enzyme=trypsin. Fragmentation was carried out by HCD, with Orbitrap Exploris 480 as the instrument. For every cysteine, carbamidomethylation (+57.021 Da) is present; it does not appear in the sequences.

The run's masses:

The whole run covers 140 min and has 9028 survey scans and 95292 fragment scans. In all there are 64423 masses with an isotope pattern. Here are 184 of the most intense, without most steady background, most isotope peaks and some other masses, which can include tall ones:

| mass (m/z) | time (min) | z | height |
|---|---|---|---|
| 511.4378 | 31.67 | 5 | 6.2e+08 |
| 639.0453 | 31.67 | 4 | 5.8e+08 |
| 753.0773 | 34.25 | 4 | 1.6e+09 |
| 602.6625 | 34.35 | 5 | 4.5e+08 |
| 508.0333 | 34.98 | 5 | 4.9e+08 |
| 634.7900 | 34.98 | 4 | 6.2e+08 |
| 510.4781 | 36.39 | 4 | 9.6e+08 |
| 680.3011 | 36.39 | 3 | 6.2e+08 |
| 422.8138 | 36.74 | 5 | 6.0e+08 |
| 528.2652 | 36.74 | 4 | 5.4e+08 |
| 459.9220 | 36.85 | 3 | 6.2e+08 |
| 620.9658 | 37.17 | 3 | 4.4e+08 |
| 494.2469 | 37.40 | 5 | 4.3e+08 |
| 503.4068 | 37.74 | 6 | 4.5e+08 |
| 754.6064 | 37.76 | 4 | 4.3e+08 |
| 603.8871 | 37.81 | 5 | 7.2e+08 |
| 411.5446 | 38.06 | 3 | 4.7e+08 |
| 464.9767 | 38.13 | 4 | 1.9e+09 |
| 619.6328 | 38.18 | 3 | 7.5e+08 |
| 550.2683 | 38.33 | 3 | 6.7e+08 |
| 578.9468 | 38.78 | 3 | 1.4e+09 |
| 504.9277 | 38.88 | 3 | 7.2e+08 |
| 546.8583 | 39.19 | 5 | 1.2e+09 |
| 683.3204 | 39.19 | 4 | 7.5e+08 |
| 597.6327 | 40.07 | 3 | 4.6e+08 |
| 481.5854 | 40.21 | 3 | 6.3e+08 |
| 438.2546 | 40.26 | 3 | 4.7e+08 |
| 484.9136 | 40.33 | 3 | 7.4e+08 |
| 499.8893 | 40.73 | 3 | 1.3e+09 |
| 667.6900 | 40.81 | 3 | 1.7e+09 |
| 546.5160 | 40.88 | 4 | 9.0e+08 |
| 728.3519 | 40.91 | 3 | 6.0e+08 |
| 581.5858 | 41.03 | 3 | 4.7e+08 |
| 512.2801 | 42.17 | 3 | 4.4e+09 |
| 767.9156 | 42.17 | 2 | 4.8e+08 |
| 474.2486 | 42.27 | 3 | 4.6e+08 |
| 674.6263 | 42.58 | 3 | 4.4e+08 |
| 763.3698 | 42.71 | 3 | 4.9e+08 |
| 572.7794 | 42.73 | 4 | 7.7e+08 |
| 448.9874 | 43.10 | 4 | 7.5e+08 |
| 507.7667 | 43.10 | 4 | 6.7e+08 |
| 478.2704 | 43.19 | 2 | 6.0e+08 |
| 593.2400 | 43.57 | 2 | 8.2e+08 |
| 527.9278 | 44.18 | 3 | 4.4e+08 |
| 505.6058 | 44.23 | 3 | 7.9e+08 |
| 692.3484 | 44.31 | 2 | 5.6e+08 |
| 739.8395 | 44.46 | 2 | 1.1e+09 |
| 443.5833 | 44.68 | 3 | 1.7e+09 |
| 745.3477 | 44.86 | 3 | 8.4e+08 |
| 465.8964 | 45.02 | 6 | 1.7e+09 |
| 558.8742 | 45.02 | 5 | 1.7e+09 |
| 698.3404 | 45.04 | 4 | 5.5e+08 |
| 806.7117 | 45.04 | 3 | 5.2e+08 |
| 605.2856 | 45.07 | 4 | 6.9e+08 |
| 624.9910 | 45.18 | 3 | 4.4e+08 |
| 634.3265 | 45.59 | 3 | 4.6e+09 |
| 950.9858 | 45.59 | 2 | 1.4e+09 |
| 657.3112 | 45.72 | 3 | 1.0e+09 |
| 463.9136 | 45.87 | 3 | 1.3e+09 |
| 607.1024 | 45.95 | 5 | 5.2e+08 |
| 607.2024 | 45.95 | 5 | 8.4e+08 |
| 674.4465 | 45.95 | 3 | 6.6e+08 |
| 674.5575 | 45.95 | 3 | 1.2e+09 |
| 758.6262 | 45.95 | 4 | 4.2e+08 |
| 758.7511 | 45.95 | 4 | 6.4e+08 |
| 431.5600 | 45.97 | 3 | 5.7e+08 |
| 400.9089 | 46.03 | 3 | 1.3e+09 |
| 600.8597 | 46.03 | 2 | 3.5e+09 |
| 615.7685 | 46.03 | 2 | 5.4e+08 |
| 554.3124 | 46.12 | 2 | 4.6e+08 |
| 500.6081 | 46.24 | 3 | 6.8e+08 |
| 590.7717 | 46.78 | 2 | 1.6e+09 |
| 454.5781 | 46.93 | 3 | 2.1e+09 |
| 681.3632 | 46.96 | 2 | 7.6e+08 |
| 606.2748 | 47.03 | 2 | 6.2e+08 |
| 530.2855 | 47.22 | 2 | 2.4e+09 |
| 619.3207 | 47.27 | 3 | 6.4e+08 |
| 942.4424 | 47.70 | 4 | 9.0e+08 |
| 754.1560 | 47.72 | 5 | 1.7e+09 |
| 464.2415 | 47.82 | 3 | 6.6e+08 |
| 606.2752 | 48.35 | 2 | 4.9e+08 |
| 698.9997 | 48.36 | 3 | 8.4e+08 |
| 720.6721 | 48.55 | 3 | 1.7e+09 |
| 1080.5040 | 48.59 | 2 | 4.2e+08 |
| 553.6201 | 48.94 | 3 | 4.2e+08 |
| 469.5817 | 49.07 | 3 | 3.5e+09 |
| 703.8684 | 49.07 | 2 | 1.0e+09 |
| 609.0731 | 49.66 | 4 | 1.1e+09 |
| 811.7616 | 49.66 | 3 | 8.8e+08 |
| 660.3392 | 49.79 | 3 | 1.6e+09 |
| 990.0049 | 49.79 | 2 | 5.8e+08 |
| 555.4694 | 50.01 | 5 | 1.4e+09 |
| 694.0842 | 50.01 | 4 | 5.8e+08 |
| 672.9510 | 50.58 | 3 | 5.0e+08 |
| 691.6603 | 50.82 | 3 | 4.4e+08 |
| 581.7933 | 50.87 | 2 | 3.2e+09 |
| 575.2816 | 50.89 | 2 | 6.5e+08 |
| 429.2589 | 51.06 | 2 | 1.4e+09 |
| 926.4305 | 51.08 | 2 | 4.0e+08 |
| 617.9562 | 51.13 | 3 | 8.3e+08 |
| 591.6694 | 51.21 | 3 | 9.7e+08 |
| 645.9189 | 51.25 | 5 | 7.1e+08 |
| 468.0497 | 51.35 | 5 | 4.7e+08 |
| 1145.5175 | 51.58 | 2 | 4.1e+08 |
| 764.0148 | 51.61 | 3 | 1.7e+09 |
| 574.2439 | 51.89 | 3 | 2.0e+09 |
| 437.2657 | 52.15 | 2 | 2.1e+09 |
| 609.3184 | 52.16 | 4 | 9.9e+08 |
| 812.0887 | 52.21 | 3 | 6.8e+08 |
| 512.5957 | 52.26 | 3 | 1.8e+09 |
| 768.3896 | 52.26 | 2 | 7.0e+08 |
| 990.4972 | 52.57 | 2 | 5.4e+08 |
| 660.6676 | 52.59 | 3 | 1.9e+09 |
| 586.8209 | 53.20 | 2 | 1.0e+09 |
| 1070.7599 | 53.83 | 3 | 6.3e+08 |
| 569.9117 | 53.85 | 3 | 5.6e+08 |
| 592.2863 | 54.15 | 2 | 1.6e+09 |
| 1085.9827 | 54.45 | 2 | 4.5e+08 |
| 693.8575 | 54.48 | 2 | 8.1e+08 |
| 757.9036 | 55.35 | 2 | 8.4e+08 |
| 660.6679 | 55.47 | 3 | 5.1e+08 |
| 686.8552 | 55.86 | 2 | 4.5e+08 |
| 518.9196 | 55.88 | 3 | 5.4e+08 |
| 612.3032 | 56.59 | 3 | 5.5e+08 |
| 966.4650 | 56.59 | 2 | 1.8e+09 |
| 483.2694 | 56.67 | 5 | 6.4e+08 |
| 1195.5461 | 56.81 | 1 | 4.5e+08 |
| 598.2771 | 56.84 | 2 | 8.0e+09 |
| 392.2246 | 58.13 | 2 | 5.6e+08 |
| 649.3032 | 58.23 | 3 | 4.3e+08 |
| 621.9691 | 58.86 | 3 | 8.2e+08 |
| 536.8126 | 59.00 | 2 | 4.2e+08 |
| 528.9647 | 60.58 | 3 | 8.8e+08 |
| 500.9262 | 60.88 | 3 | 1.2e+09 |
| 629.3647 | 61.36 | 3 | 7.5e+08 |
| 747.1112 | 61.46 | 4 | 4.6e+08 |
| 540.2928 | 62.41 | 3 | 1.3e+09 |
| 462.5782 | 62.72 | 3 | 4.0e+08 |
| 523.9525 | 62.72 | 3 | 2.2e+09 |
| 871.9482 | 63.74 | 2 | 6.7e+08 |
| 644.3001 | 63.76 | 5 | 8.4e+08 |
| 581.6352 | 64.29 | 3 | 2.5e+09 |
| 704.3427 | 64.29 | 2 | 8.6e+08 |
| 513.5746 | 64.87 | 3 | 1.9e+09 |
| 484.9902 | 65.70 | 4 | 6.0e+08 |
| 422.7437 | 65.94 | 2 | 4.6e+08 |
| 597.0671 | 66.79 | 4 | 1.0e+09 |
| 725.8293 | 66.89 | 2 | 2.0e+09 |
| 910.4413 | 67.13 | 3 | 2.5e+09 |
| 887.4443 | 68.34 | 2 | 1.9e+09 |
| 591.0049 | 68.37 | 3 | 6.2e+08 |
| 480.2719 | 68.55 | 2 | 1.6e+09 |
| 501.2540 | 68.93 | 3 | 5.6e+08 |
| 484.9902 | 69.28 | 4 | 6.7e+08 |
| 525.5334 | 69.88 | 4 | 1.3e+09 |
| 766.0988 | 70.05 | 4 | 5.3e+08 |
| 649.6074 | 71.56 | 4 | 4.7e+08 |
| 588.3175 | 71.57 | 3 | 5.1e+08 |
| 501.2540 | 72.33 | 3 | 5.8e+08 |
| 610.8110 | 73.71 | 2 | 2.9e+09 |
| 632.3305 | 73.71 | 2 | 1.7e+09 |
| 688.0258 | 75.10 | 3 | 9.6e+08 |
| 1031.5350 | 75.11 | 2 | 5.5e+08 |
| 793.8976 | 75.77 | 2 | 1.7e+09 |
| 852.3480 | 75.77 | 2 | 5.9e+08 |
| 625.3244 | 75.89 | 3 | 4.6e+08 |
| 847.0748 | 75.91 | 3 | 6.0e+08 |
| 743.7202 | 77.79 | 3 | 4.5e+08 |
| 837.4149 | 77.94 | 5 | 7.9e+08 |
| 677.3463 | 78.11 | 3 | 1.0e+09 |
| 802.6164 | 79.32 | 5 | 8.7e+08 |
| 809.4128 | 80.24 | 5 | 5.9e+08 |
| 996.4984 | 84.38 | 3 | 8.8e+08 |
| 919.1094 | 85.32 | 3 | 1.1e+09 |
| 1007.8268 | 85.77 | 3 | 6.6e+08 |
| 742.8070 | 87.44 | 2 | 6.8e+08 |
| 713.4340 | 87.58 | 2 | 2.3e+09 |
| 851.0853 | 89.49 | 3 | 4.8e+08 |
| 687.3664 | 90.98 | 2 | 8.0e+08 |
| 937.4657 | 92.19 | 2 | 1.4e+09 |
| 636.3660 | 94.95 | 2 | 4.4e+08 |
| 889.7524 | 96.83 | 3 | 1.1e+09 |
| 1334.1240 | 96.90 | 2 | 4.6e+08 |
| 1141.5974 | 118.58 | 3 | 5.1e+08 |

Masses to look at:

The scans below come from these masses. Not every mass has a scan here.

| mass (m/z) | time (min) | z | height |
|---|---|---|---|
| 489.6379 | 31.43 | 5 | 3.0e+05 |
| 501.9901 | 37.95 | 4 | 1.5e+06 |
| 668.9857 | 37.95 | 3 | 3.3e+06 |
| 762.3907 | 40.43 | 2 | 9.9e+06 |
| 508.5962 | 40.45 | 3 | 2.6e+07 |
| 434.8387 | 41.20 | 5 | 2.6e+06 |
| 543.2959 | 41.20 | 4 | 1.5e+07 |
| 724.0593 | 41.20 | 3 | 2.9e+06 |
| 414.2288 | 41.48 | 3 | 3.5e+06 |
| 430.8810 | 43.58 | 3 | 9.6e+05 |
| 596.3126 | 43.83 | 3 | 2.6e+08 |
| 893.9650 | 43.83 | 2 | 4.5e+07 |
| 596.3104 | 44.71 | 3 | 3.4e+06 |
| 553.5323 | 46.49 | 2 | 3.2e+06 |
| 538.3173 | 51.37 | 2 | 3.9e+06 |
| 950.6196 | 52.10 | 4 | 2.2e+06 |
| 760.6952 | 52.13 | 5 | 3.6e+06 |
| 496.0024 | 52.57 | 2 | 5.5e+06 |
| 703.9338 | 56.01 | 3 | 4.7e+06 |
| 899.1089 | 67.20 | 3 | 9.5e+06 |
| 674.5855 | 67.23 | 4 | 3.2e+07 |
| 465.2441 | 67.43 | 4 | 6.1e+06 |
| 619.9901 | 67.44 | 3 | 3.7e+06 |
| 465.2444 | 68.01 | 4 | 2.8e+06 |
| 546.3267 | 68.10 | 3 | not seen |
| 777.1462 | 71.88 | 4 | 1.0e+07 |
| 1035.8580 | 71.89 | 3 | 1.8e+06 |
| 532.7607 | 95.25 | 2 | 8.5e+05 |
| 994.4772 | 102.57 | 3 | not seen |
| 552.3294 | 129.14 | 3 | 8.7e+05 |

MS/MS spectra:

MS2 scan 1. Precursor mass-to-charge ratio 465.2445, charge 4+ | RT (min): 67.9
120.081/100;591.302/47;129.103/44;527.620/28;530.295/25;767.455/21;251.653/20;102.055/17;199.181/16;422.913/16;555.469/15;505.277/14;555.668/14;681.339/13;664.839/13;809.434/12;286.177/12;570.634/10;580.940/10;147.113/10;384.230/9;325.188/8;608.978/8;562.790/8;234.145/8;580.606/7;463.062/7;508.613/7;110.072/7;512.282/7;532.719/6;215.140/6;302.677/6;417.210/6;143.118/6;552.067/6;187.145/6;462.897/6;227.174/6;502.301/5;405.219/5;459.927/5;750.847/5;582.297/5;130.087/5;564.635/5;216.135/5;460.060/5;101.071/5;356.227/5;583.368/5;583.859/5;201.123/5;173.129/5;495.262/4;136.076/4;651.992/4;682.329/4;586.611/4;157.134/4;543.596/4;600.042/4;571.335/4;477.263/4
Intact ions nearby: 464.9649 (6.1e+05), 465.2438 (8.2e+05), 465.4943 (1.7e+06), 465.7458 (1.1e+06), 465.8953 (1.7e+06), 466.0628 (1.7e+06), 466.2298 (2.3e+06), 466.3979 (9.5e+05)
Peptide call: SSKGGLFGDSIKWNFSK
Est. probability: 99%
Ions assigned: 147.113 = y1, 234.145 = y2, 495.262 = y4, 681.339 = y5, 809.434 = y6, 405.219 = y6²⁺, 505.277 = y8²⁺, 562.790 = y9²⁺, 591.302 = y10²⁺, 664.839 = y11²⁺, 417.210 = b5, 530.295 = b6, 129.103 = y1-H2O, 130.087 = y1-NH3, 216.135 = y2-H2O, 582.297 = y10-H2O²⁺, 512.282 = b6-H2O, 502.301 = a6, 173.129 = int SI-CO, 201.123 = int SI, 120.081 = immonium F

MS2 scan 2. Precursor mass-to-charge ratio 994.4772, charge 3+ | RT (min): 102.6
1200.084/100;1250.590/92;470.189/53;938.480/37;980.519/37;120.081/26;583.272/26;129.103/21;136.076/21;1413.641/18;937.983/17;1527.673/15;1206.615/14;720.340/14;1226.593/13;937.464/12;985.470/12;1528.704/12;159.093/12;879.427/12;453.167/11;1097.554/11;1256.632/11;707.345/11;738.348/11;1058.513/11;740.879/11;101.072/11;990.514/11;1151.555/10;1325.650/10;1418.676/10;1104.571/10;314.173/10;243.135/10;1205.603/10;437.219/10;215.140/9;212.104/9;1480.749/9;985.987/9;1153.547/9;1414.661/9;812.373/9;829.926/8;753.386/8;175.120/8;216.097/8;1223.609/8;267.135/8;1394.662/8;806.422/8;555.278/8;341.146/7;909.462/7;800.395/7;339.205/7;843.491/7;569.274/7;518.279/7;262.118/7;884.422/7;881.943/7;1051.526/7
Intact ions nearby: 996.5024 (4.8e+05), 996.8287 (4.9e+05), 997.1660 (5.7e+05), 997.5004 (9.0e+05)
Peptide call: NPEEIPWGEVGADYVVESTGVFTDKDK
Est. probability: 90%
Ions assigned: 753.386 = y6, 909.462 = y8, 1097.554 = y10, 1226.593 = y11, 1325.650 = y12, 1058.513 = y20²⁺, 1200.084 = y22²⁺, 1256.632 = y23²⁺, 212.104 = b2, 341.146 = b3, 470.189 = b4, 583.272 = b5, 1151.555 = b10, 129.103 = y1-H2O, 453.167 = b4-NH3, 555.278 = a5, 569.274 = int PWGEV, 120.081 = immonium F, 136.076 = immonium Y, 159.093 = immonium W
Apparently also in the isolation window: ELAFNYPSEMVNGVFDR, 2+, precursor 994.47. Ions: 175.120 = y1, 243.135 = b2, 314.173 = b3, 437.219 = y3, 707.345 = y6, 738.348 = b6, 806.422 = y7, 937.464 = y8, 1250.590 = y11

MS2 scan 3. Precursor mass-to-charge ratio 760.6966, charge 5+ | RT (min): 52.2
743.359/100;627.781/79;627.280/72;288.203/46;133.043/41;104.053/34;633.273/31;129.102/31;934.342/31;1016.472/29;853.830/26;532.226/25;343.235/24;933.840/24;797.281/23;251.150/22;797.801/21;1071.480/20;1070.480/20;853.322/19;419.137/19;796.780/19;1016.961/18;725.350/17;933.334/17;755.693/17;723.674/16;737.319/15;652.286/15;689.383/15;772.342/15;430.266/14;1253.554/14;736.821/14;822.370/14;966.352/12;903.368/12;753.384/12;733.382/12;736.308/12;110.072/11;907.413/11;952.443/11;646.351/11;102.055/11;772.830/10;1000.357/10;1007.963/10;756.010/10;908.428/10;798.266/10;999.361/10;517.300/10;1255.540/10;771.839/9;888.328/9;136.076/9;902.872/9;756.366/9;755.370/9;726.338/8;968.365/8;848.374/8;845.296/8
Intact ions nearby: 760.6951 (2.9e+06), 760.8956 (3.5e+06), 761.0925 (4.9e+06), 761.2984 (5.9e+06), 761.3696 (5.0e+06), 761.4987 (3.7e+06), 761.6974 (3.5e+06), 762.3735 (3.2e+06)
Peptide call: HSSSDDESSKPCCDLCMCTASMPPQCHCADIR
Est. probability: 90%
Ions assigned: 288.203 = y2, 1253.554 = y10, 627.280 = y10²⁺, 736.308 = y12²⁺, 771.839 = y13²⁺, 822.370 = y14²⁺, 845.296 = b8, 796.780 = b14²⁺, 853.322 = b15²⁺, 933.334 = b16²⁺, 102.055 = immonium E, 104.053 = immonium M, 110.072 = immonium H, 133.043 = immonium C(cam), 627.781 = y10²⁺+i, 772.342 = y13²⁺+i, 797.281 = b14²⁺+i, 853.830 = b15²⁺+i, 933.840 = b16²⁺+i, 934.342 = b16²⁺+2i

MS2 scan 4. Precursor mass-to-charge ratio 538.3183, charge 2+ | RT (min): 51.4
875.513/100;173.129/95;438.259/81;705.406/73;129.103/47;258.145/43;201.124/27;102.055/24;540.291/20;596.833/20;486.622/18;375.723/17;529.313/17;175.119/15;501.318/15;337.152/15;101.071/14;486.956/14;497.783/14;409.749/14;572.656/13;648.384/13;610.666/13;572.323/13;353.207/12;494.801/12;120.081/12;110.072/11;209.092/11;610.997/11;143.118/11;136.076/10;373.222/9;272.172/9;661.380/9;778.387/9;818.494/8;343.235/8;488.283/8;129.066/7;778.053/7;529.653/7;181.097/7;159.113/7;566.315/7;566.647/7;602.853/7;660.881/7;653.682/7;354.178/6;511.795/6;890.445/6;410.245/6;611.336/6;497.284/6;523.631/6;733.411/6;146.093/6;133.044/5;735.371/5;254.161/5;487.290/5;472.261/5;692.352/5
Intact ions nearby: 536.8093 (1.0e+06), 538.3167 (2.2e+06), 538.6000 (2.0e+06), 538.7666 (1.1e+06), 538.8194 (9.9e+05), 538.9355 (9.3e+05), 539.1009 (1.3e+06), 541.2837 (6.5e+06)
Peptide call: SIGLGFKTPR
Est. probability: 99%
Ions assigned: 175.119 = y1, 272.172 = y2, 373.222 = y3, 501.318 = y4, 648.384 = y5, 705.406 = y6, 353.207 = y6²⁺, 818.494 = y7, 409.749 = y7²⁺, 875.513 = y8, 438.259 = y8²⁺, 494.801 = y9²⁺, 201.124 = b2, 258.145 = b3, 254.161 = y2-H2O, 410.245 = b5-H2O, 173.129 = a2, 529.313 = prec-H2O²⁺, 120.081 = immonium F

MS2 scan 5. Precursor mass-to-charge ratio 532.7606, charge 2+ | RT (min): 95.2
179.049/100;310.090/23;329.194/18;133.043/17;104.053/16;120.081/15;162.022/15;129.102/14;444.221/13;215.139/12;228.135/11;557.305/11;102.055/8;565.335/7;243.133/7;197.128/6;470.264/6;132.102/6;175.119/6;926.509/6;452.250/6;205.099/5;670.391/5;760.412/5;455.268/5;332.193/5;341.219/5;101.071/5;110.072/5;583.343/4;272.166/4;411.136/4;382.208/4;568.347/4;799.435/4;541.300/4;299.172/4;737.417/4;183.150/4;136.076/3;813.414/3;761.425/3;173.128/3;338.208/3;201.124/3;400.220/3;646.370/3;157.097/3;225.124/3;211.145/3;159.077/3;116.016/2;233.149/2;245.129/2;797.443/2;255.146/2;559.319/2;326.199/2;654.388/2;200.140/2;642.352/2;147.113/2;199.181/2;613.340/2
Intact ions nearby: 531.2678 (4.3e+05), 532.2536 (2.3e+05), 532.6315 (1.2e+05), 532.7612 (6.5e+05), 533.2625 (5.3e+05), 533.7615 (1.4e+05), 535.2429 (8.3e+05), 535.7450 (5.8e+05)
Peptide call: ELINLATMC
Est. probability: 99%
Ions assigned: 179.049 = y1, 310.090 = y2, 411.136 = y3, 243.133 = b2, 470.264 = b4, 583.343 = b5, 654.388 = b6, 225.124 = b2-H2O, 338.208 = b3-H2O, 452.250 = b4-H2O, 565.335 = b5-H2O, 737.417 = b7-H2O, 102.055 = a1, 215.139 = a2, 200.140 = int IN-CO, 228.135 = int IN, 299.172 = int NLA, 341.219 = int LIN, 400.220 = int NLAT, 104.053 = immonium M, 133.043 = immonium C(cam)

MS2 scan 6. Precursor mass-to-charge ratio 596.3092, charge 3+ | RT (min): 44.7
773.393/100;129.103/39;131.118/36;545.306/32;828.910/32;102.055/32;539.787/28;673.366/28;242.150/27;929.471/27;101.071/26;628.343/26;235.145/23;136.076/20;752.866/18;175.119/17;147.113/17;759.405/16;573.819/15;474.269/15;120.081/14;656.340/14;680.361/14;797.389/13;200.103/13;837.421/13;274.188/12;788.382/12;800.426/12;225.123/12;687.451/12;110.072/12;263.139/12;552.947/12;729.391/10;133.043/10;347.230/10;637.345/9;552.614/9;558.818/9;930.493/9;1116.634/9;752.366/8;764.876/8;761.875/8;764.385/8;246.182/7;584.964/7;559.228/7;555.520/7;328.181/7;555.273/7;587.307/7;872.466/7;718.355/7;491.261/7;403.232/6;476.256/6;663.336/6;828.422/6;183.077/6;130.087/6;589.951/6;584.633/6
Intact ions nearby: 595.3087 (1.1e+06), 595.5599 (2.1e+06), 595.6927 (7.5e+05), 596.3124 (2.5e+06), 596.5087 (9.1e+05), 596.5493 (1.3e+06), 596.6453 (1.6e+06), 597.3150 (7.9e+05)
Peptide call: LQGENEGEDKGAIVTVK
Est. probability: 99%
Ions assigned: 147.113 = y1, 246.182 = y2, 347.230 = y3, 1116.634 = y11, 558.818 = y11²⁺, 680.361 = y13²⁺, 773.393 = y15²⁺, 837.421 = y16²⁺, 242.150 = b2, 129.103 = y1-H2O, 130.087 = y1-NH3, 764.385 = y15-H2O²⁺, 764.876 = y15-NH3²⁺, 828.422 = y16-H2O²⁺, 828.910 = y16-NH3²⁺, 225.123 = b2-NH3, 101.071 = immonium Q, 102.055 = immonium E

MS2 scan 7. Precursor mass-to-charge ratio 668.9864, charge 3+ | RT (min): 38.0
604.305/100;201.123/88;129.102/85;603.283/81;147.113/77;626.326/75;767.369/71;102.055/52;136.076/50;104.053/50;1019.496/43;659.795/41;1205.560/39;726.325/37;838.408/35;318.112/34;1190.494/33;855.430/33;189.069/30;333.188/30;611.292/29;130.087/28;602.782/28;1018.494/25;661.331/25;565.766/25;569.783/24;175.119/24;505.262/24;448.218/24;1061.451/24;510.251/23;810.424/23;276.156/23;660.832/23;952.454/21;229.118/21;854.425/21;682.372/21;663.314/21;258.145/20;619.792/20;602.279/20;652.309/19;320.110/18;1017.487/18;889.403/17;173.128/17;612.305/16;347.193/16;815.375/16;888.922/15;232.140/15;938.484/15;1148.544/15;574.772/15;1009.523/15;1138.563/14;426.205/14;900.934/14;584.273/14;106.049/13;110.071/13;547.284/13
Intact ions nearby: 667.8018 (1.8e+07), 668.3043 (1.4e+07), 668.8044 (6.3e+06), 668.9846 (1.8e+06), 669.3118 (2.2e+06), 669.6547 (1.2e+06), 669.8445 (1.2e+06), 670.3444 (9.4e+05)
Peptide call: DINKQHDTTNAYGVDTGR
Est. probability: 99%
Ions assigned: 175.119 = y1, 232.140 = y2, 333.188 = y3, 448.218 = y4, 547.284 = y5, 604.305 = y6, 767.369 = y7, 838.408 = y8, 888.922 = y16²⁺, 229.118 = b2, 426.205 = b7²⁺, 952.454 = b8, 584.273 = b10²⁺, 619.792 = b11²⁺, 201.123 = a2, 663.314 = prec-NH3³⁺, 110.071 = immonium H, 136.076 = immonium Y

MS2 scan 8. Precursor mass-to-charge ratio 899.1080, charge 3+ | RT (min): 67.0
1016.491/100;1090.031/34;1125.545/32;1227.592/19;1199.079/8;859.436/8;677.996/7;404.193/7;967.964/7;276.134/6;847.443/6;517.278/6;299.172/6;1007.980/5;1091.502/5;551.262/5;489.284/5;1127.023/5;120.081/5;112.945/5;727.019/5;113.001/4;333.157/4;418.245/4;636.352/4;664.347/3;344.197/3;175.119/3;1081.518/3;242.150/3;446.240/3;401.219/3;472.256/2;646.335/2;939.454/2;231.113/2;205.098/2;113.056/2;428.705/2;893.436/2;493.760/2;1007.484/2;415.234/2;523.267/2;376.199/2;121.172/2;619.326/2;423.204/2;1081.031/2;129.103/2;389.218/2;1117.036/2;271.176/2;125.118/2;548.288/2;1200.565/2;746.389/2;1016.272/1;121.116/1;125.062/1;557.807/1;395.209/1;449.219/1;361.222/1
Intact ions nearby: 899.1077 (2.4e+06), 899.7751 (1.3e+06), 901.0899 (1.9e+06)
Peptide call: GAIGFAFPGCPETFEKPQQQSSRR
Est. probability: 99%
Ions assigned: 175.119 = y1, 493.760 = y8²⁺, 557.807 = y9²⁺, 746.389 = y12²⁺, 859.436 = y14²⁺, 939.454 = y15²⁺, 1016.491 = y17²⁺, 1090.031 = y18²⁺, 1125.545 = y19²⁺, 1199.079 = y20²⁺, 1227.592 = y21²⁺, 242.150 = b3, 299.172 = b4, 446.240 = b5, 517.278 = b6, 664.347 = b7, 967.964 = b18²⁺, 1007.484 = y17-H2O²⁺, 1007.980 = y17-NH3²⁺, 1081.518 = y18-NH3²⁺, 1117.036 = y19-NH3²⁺, 646.335 = b7-H2O, 271.176 = a4, 418.245 = a5, 489.284 = a6, 636.352 = a7, 893.436 = prec-NH3³⁺, 205.098 = int GF, 276.134 = int GFA, 389.218 = int AIGF, 423.204 = int GFAF, 120.081 = immonium F

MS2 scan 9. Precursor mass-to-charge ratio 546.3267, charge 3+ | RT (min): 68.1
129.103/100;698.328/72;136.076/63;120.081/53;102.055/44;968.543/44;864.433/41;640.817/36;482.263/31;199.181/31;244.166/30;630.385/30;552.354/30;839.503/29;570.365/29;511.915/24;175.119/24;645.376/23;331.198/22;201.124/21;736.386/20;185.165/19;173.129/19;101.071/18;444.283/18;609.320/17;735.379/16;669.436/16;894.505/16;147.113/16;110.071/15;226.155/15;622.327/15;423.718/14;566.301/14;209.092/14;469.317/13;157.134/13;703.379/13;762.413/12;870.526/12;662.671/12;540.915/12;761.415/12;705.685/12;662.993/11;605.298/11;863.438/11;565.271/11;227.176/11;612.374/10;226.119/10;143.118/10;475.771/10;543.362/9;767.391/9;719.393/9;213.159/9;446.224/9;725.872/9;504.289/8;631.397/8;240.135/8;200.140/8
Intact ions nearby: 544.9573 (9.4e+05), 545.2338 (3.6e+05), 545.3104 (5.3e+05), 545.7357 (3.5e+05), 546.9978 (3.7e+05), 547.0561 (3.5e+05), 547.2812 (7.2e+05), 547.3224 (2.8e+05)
Peptide call: unknown

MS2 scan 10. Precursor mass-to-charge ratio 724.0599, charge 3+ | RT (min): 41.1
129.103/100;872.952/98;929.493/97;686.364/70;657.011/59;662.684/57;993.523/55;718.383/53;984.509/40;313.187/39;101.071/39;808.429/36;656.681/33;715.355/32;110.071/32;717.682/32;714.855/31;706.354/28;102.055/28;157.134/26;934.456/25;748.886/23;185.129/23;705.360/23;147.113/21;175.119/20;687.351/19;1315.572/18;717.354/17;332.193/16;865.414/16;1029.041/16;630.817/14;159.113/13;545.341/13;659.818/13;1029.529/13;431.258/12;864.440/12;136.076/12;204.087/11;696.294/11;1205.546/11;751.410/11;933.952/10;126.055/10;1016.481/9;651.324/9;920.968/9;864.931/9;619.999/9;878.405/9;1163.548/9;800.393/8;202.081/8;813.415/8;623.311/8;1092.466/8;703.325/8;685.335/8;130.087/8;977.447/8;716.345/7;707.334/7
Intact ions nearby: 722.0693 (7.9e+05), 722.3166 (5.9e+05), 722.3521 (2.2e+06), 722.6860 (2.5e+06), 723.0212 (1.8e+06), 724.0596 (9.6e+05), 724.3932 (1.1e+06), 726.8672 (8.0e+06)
Peptide call: LAQIENKLSERNNDEKLR
Est. probability: 99%
Ions assigned: 175.119 = y1, 545.341 = y4, 630.817 = y10²⁺, 751.410 = y12²⁺, 808.429 = y13²⁺, 872.952 = y14²⁺, 929.493 = y15²⁺, 619.999 = y15³⁺, 993.523 = y16²⁺, 662.684 = y16³⁺, 1029.041 = y17²⁺, 686.364 = y17³⁺, 185.129 = b2, 313.187 = b3, 813.415 = b14²⁺, 864.440 = y14-NH3²⁺, 984.509 = y16-H2O²⁺, 157.134 = a2, 718.383 = prec-NH3³⁺, 101.071 = immonium Q, 102.055 = immonium E

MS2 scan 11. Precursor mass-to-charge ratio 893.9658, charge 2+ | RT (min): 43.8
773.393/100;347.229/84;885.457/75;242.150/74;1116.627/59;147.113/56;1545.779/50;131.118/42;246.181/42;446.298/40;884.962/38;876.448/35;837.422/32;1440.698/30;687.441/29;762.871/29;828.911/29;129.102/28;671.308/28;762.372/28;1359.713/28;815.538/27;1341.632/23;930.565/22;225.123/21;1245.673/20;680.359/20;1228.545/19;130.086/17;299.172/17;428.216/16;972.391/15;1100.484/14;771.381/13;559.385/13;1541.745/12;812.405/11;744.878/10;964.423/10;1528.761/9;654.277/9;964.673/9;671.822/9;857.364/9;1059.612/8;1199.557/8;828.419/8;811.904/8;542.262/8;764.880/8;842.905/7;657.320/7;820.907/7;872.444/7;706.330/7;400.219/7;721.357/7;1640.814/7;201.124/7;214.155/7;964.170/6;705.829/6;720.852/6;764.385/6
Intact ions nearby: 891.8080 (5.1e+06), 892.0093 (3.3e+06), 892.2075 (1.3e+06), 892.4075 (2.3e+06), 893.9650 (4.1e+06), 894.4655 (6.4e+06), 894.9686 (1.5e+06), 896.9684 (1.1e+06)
The same neutral mass as scan 6, at another charge. Shared peaks include that scan's b2, y1, y2, y3, y11, y13²⁺, y15²⁺ and y16²⁺.
Peptide call: LQGENEGEDKGAIVTVK
Est. probability: 99%
Ions assigned: 147.113 = y1, 246.181 = y2, 347.229 = y3, 446.298 = y4, 559.385 = y5, 687.441 = y7, 815.538 = y8, 930.565 = y9, 1059.612 = y10, 1116.627 = y11, 1245.673 = y12, 1359.713 = y13, 680.359 = y13²⁺, 744.878 = y14²⁺, 1545.779 = y15, 773.393 = y15²⁺, 837.422 = y16²⁺, 242.150 = b2, 299.172 = b3, 428.216 = b4, 542.262 = b5, 857.364 = b8, 972.391 = b9, 1100.484 = b10, 1228.545 = b12, 1341.632 = b13, 1440.698 = b14, 720.852 = b14²⁺, 1541.745 = b15, 771.381 = b15²⁺, 1640.814 = b16, 820.907 = b16²⁺, 129.102 = y1-H2O, 130.086 = y1-NH3, 1528.761 = y15-NH3, 764.385 = y15-H2O²⁺, 764.880 = y15-NH3²⁺, 828.419 = y16-H2O²⁺, 828.911 = y16-NH3²⁺, 225.123 = b2-NH3, 654.277 = b6-NH3, 762.372 = b15-H2O²⁺, 811.904 = b16-H2O²⁺, 812.405 = b16-NH3²⁺, 214.155 = a2, 400.219 = a4, 884.962 = prec-H2O²⁺, 885.457 = prec-NH3²⁺, 201.124 = int VT, 721.357 = b14²⁺+i, 762.871 = b15-H2O²⁺+i

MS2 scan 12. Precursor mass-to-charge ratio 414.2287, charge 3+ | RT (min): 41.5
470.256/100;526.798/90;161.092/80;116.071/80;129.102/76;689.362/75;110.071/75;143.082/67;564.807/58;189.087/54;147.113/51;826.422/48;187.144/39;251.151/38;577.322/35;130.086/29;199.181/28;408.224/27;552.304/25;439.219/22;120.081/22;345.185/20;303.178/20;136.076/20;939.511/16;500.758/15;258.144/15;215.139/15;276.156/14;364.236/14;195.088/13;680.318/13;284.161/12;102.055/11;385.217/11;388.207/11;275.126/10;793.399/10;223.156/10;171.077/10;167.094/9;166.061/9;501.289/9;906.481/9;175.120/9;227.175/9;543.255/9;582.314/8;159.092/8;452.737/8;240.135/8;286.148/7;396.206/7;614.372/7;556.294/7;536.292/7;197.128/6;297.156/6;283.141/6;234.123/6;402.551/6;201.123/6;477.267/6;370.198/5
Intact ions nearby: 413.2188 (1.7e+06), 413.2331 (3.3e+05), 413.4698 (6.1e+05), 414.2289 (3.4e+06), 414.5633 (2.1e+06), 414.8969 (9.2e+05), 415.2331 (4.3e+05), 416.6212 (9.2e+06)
Peptide call: STILHHLYEK
Est. probability: 99%
Ions assigned: 147.113 = y1, 276.156 = y2, 439.219 = y3, 826.422 = y6, 939.511 = y7, 470.256 = y7²⁺, 526.798 = y8²⁺, 577.322 = y9²⁺, 385.217 = y9³⁺, 189.087 = b2, 129.102 = y1-H2O, 130.086 = y1-NH3, 258.144 = y2-H2O, 171.077 = b2-H2O, 284.161 = b3-H2O, 161.092 = a2, 408.224 = prec-H2O³⁺, 187.144 = int TI-CO, 197.128 = int TI-H2O, 199.181 = int IL-CO, 215.139 = int TI, 223.156 = int LH-CO, 227.175 = int IL, 251.151 = int LH, 275.126 = int HH, 364.236 = int ILH, 388.207 = int LHH, 543.255 = int HLYE, 102.055 = immonium E, 110.071 = immonium H, 136.076 = immonium Y

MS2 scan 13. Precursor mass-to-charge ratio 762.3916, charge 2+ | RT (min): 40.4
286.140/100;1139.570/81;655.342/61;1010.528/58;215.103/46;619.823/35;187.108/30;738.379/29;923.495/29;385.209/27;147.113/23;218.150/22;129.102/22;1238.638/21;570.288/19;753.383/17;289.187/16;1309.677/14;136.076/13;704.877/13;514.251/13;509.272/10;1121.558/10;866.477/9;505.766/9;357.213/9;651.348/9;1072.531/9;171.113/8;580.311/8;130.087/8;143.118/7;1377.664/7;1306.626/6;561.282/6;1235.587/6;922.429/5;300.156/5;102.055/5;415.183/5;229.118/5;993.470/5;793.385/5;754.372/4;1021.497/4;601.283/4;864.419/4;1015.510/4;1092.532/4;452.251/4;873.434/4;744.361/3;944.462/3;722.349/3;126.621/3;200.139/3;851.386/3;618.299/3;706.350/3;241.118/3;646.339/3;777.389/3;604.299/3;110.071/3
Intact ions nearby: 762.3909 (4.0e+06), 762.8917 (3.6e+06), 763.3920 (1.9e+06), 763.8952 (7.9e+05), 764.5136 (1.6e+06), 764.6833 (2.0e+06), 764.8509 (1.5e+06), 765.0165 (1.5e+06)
Peptide call: DVAVESGKSAAGYAAK
Est. probability: 99%
Ions assigned: 147.113 = y1, 218.150 = y2, 289.187 = y3, 452.251 = y4, 509.272 = y5, 580.311 = y6, 651.348 = y7, 738.379 = y8, 866.477 = y9, 923.495 = y10, 1010.528 = y11, 505.766 = y11²⁺, 1139.570 = y12, 570.288 = y12²⁺, 1238.638 = y13, 619.823 = y13²⁺, 1309.677 = y14, 655.342 = y14²⁺, 704.877 = y15²⁺, 215.103 = b2, 286.140 = b3, 385.209 = b4, 514.251 = b5, 601.283 = b6, 873.434 = b9, 944.462 = b10, 1015.510 = b11, 1072.531 = b12, 1235.587 = b13, 618.299 = b13²⁺, 1306.626 = b14, 1377.664 = b15, 129.102 = y1-H2O, 130.087 = y1-NH3, 200.139 = y2-H2O, 1121.558 = y12-H2O, 561.282 = y12-H2O²⁺, 646.339 = y14-H2O²⁺, 187.108 = a2, 357.213 = a4, 753.383 = prec-H2O²⁺, 143.118 = int VA-CO, 171.113 = int VA, 229.118 = int VE, 300.156 = int AVE, 102.055 = immonium E, 136.076 = immonium Y

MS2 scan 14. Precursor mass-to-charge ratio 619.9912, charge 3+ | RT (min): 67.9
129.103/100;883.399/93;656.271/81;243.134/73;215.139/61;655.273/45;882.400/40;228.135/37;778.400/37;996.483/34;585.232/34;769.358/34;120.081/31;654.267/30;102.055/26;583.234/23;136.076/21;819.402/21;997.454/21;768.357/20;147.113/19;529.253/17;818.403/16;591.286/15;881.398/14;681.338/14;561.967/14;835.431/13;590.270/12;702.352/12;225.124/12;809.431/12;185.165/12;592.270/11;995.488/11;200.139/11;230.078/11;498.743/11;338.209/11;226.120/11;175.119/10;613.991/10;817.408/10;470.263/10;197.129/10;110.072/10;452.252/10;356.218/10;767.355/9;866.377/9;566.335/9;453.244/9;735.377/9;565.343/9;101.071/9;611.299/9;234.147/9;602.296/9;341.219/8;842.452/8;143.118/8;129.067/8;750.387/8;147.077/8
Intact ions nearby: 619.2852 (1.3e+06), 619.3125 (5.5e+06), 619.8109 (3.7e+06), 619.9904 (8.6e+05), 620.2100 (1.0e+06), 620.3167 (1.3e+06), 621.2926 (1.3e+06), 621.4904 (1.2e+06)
Same neutral mass as scan 1, in a different charge state and at about the same time. Shared peaks include that scan's y1, y2, y5 and y6.
Peptide call: SSKGGLFGDSIKWNFSK
Est. probability: 90%
Ions assigned: 147.113 = y1, 234.147 = y2, 681.338 = y5, 809.431 = y6, 778.400 = y14²⁺, 842.452 = y15²⁺, 561.967 = y15³⁺, 129.103 = y1-H2O, 453.244 = y7-NH3²⁺, 147.077 = a2, 613.991 = prec-H2O³⁺, 120.081 = immonium F
Apparently also in the isolation window: ELINLATM(+15.99)CR, 2+, precursor 618.81. Ions: 175.119 = y1, 243.134 = b2, 356.218 = b3, 470.263 = b4, 583.234 = y4, 654.267 = y5, 767.355 = y6, 881.398 = y7

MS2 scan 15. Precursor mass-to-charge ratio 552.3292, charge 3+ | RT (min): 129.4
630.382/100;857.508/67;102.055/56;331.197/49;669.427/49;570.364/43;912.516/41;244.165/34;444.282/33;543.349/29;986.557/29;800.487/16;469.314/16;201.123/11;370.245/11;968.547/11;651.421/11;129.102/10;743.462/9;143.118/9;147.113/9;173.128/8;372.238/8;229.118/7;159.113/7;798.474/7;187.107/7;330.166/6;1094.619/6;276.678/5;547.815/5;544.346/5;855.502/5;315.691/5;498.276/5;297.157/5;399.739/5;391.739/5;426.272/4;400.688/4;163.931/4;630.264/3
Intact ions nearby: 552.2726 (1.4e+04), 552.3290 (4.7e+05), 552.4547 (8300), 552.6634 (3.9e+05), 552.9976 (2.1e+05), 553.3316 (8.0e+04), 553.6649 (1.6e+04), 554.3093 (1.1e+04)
Peptide call: KQIVTVEGGLSVISPK
Est. probability: 99%
Ions assigned: 147.113 = y1, 244.165 = y2, 331.197 = y3, 444.282 = y4, 543.349 = y5, 630.382 = y6, 315.691 = y6²⁺, 743.462 = y7, 372.238 = y7²⁺, 800.487 = y8, 857.508 = y9, 986.557 = y10, 370.245 = b3, 469.314 = b4, 570.364 = b5, 669.427 = b6, 798.474 = b7, 399.739 = b7²⁺, 912.516 = b9, 129.102 = y1-H2O, 426.272 = y4-H2O, 391.739 = y8-H2O²⁺, 968.547 = y10-H2O, 276.678 = b5-H2O²⁺, 651.421 = b6-H2O, 1094.619 = b11-H2O, 547.815 = b11-H2O²⁺, 159.113 = int SV-CO, 173.128 = int VT-CO, 187.107 = int SV, 201.123 = int VT, 229.118 = int VE, 330.166 = int TVE, 102.055 = immonium E

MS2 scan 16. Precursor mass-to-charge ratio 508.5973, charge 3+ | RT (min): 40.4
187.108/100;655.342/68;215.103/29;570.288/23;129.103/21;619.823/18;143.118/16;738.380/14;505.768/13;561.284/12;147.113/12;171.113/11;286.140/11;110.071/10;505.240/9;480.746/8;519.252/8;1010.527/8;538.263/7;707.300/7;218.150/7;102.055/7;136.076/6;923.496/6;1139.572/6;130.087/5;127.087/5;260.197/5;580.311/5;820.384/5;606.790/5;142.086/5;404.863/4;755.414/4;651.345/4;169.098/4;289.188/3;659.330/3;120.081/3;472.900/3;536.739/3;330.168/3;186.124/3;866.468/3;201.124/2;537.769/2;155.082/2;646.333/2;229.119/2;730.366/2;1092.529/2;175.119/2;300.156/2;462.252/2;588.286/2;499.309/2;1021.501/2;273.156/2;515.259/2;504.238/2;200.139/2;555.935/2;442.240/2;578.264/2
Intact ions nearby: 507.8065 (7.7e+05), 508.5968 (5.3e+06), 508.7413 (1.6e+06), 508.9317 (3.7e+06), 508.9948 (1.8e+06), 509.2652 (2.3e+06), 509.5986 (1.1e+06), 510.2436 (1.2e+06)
Same neutral mass as scan 13, at another charge and at about the same time. The peaks in common include scan 13's y9, y10, y11, y11²⁺, y12, y12²⁺, y13²⁺ and y14²⁺.
Peptide call: DVAVESGKSAAGYAAK
Est. probability: 99%
Ions assigned: 147.113 = y1, 218.150 = y2, 289.188 = y3, 580.311 = y6, 651.345 = y7, 738.380 = y8, 866.468 = y9, 923.496 = y10, 462.252 = y10²⁺, 1010.527 = y11, 505.768 = y11²⁺, 1139.572 = y12, 570.288 = y12²⁺, 619.823 = y13²⁺, 655.342 = y14²⁺, 215.103 = b2, 286.140 = b3, 129.103 = y1-H2O, 130.087 = y1-NH3, 200.139 = y2-H2O, 201.124 = y2-NH3, 561.284 = y12-H2O²⁺, 646.333 = y14-H2O²⁺, 187.108 = a2, 143.118 = int VA-CO, 171.113 = int VA, 186.124 = int GK, 229.119 = int VE, 273.156 = int SGK, 300.156 = int AVE, 102.055 = immonium E, 136.076 = immonium Y

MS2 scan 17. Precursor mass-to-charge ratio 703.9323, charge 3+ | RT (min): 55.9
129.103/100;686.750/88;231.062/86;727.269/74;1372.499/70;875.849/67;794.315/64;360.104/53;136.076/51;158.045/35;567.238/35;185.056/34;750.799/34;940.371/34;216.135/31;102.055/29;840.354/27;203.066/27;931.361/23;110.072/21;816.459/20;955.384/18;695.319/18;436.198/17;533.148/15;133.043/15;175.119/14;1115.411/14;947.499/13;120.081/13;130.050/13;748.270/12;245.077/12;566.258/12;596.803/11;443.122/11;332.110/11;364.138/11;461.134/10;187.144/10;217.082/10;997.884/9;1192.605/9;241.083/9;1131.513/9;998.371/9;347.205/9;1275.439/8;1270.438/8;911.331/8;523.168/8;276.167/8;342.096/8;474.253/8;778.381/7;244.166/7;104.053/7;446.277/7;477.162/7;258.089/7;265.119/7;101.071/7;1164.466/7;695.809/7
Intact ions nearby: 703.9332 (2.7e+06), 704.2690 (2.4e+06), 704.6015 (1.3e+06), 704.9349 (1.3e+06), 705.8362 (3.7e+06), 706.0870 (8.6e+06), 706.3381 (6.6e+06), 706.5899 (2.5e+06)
Peptide call: DDEYSKPCCDLCMCTR
Est. probability: 99%
Ions assigned: 175.119 = y1, 276.167 = y2, 436.198 = y3, 567.238 = y4, 727.269 = y5, 364.138 = y5²⁺, 840.354 = y6, 955.384 = y7, 1115.411 = y8, 1275.439 = y9, 1372.499 = y10, 686.750 = y10²⁺, 750.799 = y11²⁺, 794.315 = y12²⁺, 875.849 = y13²⁺, 940.371 = y14²⁺, 997.884 = y15²⁺, 231.062 = b2, 360.104 = b3, 523.168 = b4, 1270.438 = b10, 931.361 = y14-H2O²⁺, 342.096 = b3-H2O, 203.066 = a2, 332.110 = a3, 216.135 = int SK, 217.082 = int DE-CO, 245.077 = int DE, 258.089 = int PC, 533.148 = int PCCD, 102.055 = immonium E, 104.053 = immonium M, 133.043 = immonium C(cam), 136.076 = immonium Y

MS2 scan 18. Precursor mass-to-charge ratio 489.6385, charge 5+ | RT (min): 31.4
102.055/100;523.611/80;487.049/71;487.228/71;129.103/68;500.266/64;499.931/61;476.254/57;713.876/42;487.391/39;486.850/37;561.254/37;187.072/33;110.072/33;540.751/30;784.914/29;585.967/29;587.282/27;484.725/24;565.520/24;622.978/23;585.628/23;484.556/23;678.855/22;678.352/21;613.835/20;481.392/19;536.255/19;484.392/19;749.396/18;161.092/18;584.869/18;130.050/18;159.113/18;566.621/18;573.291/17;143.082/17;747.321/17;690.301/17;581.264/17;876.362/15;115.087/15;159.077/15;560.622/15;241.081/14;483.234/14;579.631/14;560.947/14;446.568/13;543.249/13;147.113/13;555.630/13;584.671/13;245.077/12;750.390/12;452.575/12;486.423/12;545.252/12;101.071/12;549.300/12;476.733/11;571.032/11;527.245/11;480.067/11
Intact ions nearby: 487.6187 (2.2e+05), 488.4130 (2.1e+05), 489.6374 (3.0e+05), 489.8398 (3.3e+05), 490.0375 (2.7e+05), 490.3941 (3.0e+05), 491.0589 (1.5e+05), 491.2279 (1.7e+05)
Peptide call: KDSTEEGEAAAEETKKSNHVQR
Est. probability: 90%
Ions assigned: 613.835 = y10²⁺, 678.352 = y11²⁺, 452.575 = y11³⁺, 713.876 = y12²⁺, 476.254 = y12³⁺, 749.396 = y13²⁺, 499.931 = y13³⁺, 784.914 = y14²⁺, 523.611 = y14³⁺, 566.621 = y15³⁺, 585.628 = y16³⁺, 561.254 = b5, 690.301 = b6, 747.321 = b7, 876.362 = b8, 543.249 = b5-H2O, 101.071 = immonium Q, 102.055 = immonium E, 110.072 = immonium H, 500.266 = y13³⁺+i, 585.967 = y16³⁺+i, 678.855 = y11²⁺+i

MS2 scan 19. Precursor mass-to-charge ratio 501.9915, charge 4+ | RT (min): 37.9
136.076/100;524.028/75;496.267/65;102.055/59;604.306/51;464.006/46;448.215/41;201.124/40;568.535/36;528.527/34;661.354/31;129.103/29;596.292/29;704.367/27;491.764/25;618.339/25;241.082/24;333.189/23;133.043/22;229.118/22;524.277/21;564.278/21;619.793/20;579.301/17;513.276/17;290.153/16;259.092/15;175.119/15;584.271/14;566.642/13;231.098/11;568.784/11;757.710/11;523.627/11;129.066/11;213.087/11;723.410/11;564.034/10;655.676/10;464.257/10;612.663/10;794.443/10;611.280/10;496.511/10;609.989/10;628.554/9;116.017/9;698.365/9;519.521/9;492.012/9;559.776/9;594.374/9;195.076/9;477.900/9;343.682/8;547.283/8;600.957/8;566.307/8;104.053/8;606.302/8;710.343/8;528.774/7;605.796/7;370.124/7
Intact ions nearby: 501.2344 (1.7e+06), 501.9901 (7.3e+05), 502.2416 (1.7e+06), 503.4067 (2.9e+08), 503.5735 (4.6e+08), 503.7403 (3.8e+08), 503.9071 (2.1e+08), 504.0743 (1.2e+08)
The same neutral mass as scan 7, at another charge and at about the same time. Recurring here: scan 7's b2, b10²⁺, b11²⁺, y1, y3, y4, y5 and y6.
Peptide call: DINKQHDTTNAYGVDTGR
Est. probability: 90%
Ions assigned: 175.119 = y1, 333.189 = y3, 448.215 = y4, 547.283 = y5, 604.306 = y6, 229.118 = b2, 584.271 = b10²⁺, 619.793 = b11²⁺, 611.280 = b11-NH3²⁺, 201.124 = a2, 136.076 = immonium Y

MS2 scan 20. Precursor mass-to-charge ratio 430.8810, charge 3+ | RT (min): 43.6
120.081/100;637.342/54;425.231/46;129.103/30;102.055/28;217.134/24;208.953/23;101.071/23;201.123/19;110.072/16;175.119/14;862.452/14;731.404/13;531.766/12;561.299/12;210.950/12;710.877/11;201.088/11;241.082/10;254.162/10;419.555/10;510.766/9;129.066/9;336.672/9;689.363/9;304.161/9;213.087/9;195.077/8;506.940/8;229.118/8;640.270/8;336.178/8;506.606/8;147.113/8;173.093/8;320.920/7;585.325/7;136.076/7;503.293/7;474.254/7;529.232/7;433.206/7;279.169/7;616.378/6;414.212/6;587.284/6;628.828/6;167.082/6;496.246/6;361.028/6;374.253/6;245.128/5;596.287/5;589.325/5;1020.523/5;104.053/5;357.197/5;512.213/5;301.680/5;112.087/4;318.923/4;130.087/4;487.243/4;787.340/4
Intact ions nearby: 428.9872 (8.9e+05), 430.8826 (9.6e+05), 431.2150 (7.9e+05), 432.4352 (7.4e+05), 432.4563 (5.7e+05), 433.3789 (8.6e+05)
Peptide call: VEAEMDLEAKR
Est. probability: 90%
Ions assigned: 175.119 = y1, 374.253 = y3, 503.293 = y4, 616.378 = y5, 731.404 = y6, 862.452 = y7, 496.246 = y8²⁺, 531.766 = y9²⁺, 596.287 = y10²⁺, 229.118 = b2, 357.197 = y6-H2O²⁺, 487.243 = y8-H2O²⁺, 587.284 = y10-H2O²⁺, 201.123 = a2, 102.055 = immonium E, 104.053 = immonium M, 112.087 = immonium R-NH3

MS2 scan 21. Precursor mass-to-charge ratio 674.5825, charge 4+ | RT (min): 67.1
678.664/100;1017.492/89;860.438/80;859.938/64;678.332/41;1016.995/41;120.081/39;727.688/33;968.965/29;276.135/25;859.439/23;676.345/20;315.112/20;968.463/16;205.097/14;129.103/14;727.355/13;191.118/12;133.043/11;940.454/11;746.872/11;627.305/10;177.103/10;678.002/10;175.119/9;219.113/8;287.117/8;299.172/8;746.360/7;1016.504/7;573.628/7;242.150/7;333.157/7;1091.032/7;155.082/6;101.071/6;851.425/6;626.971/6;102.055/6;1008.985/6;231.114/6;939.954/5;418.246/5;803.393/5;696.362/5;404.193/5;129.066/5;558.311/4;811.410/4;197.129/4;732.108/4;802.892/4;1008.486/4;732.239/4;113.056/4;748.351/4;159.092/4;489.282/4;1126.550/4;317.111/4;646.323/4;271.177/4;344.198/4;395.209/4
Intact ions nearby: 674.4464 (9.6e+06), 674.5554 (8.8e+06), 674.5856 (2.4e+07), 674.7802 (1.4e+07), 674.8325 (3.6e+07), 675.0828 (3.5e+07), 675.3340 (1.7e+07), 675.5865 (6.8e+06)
The same neutral mass as scan 8, at another charge and at about the same time. The peaks in common include scan 8's b3, b4, y1, y14²⁺ and y17²⁺.
Peptide call: GAIGFAFPGCPETFEKPQQQSSRR
Est. probability: 90%
Ions assigned: 175.119 = y1, 418.246 = y3, 859.439 = y14²⁺, 1016.504 = y17²⁺, 678.002 = y17³⁺, 129.066 = b2, 242.150 = b3, 299.172 = b4, 101.071 = a2, 271.177 = a4, 102.055 = immonium E, 120.081 = immonium F, 133.043 = immonium C(cam)

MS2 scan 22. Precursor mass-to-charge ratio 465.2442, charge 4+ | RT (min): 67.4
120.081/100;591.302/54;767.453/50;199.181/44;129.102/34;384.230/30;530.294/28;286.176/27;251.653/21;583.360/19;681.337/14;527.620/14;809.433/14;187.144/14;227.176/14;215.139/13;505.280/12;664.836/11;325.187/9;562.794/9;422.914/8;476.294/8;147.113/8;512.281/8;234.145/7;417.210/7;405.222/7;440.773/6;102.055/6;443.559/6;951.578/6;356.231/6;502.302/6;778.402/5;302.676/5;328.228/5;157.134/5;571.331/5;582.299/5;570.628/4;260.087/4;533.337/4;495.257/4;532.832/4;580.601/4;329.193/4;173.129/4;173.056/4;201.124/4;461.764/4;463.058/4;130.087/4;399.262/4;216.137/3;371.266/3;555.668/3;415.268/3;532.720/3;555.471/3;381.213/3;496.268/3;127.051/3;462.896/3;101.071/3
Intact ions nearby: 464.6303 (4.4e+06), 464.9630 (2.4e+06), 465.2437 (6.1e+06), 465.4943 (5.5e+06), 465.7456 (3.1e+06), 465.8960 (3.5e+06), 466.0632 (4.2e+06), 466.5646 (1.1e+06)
Same precursor as scan 1 and at about the same time. The peaks in common include that scan's y4, y5, y6, y6²⁺, y8²⁺, y9²⁺, y10²⁺ and y11²⁺.
Peptide call: SSKGGLFGDSIKWNFSK
Est. probability: 99%
Ions assigned: 147.113 = y1, 234.145 = y2, 381.213 = y3, 495.257 = y4, 681.337 = y5, 809.433 = y6, 405.222 = y6²⁺, 461.764 = y7²⁺, 505.280 = y8²⁺, 562.794 = y9²⁺, 591.302 = y10²⁺, 664.836 = y11²⁺, 443.559 = y11³⁺, 778.402 = y14²⁺, 417.210 = b5, 530.294 = b6, 129.102 = y1-H2O, 130.087 = y1-NH3, 216.137 = y2-H2O, 496.268 = y8-H2O²⁺, 582.299 = y10-H2O²⁺, 512.281 = b6-H2O, 502.302 = a6, 173.056 = int GD, 173.129 = int SI-CO, 201.124 = int SI, 260.087 = int GDS, 356.231 = int KGGL, 120.081 = immonium F
Apparently also in the isolation window: LITLAIPVNKPGR, 3+, precursor 464.63. Ions: 227.176 = b2, 329.193 = y3, 571.331 = y5, 767.453 = y7, 951.578 = y9

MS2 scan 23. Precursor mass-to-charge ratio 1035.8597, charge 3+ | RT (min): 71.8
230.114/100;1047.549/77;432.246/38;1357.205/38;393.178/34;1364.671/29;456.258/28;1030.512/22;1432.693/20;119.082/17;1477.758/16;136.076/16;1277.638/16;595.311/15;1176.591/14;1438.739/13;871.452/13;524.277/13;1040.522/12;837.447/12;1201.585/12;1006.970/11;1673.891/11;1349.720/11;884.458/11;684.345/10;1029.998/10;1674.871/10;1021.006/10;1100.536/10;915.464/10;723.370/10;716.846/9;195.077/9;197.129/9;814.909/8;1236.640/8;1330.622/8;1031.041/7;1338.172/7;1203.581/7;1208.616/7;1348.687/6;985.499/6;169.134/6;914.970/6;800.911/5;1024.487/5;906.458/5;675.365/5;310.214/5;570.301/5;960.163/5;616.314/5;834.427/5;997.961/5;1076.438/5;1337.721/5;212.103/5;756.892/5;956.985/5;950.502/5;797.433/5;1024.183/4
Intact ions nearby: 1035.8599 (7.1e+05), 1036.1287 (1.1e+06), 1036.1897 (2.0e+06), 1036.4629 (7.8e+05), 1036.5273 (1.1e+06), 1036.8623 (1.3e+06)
Peptide call: TQYPLSGSHDKFAPVLSTEPNIQYPSTK
Est. probability: 90%
Ions assigned: 432.246 = y4, 595.311 = y5, 723.370 = y6, 950.502 = y8, 1047.549 = y9, 524.277 = y9²⁺, 1176.591 = y10, 1277.638 = y11, 1364.671 = y12, 1477.758 = y13, 1673.891 = y15, 837.447 = y15²⁺, 1208.616 = y22²⁺, 1357.205 = y25²⁺, 1438.739 = y26²⁺, 230.114 = b2, 393.178 = b3, 1432.693 = b13, 716.846 = b13²⁺, 814.909 = b15²⁺, 871.452 = b16²⁺, 914.970 = b17²⁺, 1030.512 = y9-NH3, 1348.687 = y25-NH3²⁺, 212.103 = b2-H2O, 906.458 = b17-NH3²⁺, 956.985 = b18-NH3²⁺, 1021.006 = b19-H2O²⁺, 169.134 = int PV-CO, 197.129 = int PV, 310.214 = int PVL, 616.314 = int PNIQY, 136.076 = immonium Y, 915.464 = b17²⁺+i

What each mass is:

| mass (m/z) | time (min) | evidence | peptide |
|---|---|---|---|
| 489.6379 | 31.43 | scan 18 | KDSTEEGEAAAEETKKSNHVQR |
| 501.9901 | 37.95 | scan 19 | DINKQHDTTNAYGVDTGR |
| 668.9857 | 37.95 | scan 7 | DINKQHDTTNAYGVDTGR |
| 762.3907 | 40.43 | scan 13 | DVAVESGKSAAGYAAK |
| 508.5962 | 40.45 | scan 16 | DVAVESGKSAAGYAAK |
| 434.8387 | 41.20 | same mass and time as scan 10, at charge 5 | LAQIENKLSERNNDEKLR |
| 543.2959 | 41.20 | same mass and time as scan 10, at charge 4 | LAQIENKLSERNNDEKLR |
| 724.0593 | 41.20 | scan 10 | LAQIENKLSERNNDEKLR |
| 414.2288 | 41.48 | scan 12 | STILHHLYEK |
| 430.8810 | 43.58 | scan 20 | VEAEMDLEAKR |
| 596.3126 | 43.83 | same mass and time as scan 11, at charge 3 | LQGENEGEDKGAIVTVK |
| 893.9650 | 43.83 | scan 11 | LQGENEGEDKGAIVTVK |
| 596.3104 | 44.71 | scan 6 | LQGENEGEDKGAIVTVK |
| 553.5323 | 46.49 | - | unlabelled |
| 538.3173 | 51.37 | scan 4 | SIGLGFKTPR |
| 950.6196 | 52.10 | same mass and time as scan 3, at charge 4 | HSSSDDESSKPCCDLCMCTASMPPQCHCADIR |
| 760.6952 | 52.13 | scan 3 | HSSSDDESSKPCCDLCMCTASMPPQCHCADIR |
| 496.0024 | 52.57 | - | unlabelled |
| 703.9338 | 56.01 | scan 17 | DDEYSKPCCDLCMCTR |
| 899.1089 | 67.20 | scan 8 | GAIGFAFPGCPETFEKPQQQSSRR |
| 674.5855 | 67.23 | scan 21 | GAIGFAFPGCPETFEKPQQQSSRR |
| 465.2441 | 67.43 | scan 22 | SSKGGLFGDSIKWNFSK |
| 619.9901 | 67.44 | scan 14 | SSKGGLFGDSIKWNFSK |
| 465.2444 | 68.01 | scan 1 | SSKGGLFGDSIKWNFSK |
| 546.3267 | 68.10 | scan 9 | unlabelled |
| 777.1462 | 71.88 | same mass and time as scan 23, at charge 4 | TQYPLSGSHDKFAPVLSTEPNIQYPSTK |
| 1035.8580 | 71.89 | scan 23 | TQYPLSGSHDKFAPVLSTEPNIQYPSTK |
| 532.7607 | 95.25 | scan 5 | ELINLATMC |
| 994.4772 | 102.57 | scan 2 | NPEEIPWGEVGADYVVESTGVFTDKDK |
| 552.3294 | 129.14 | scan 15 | KQIVTVEGGLSVISPK |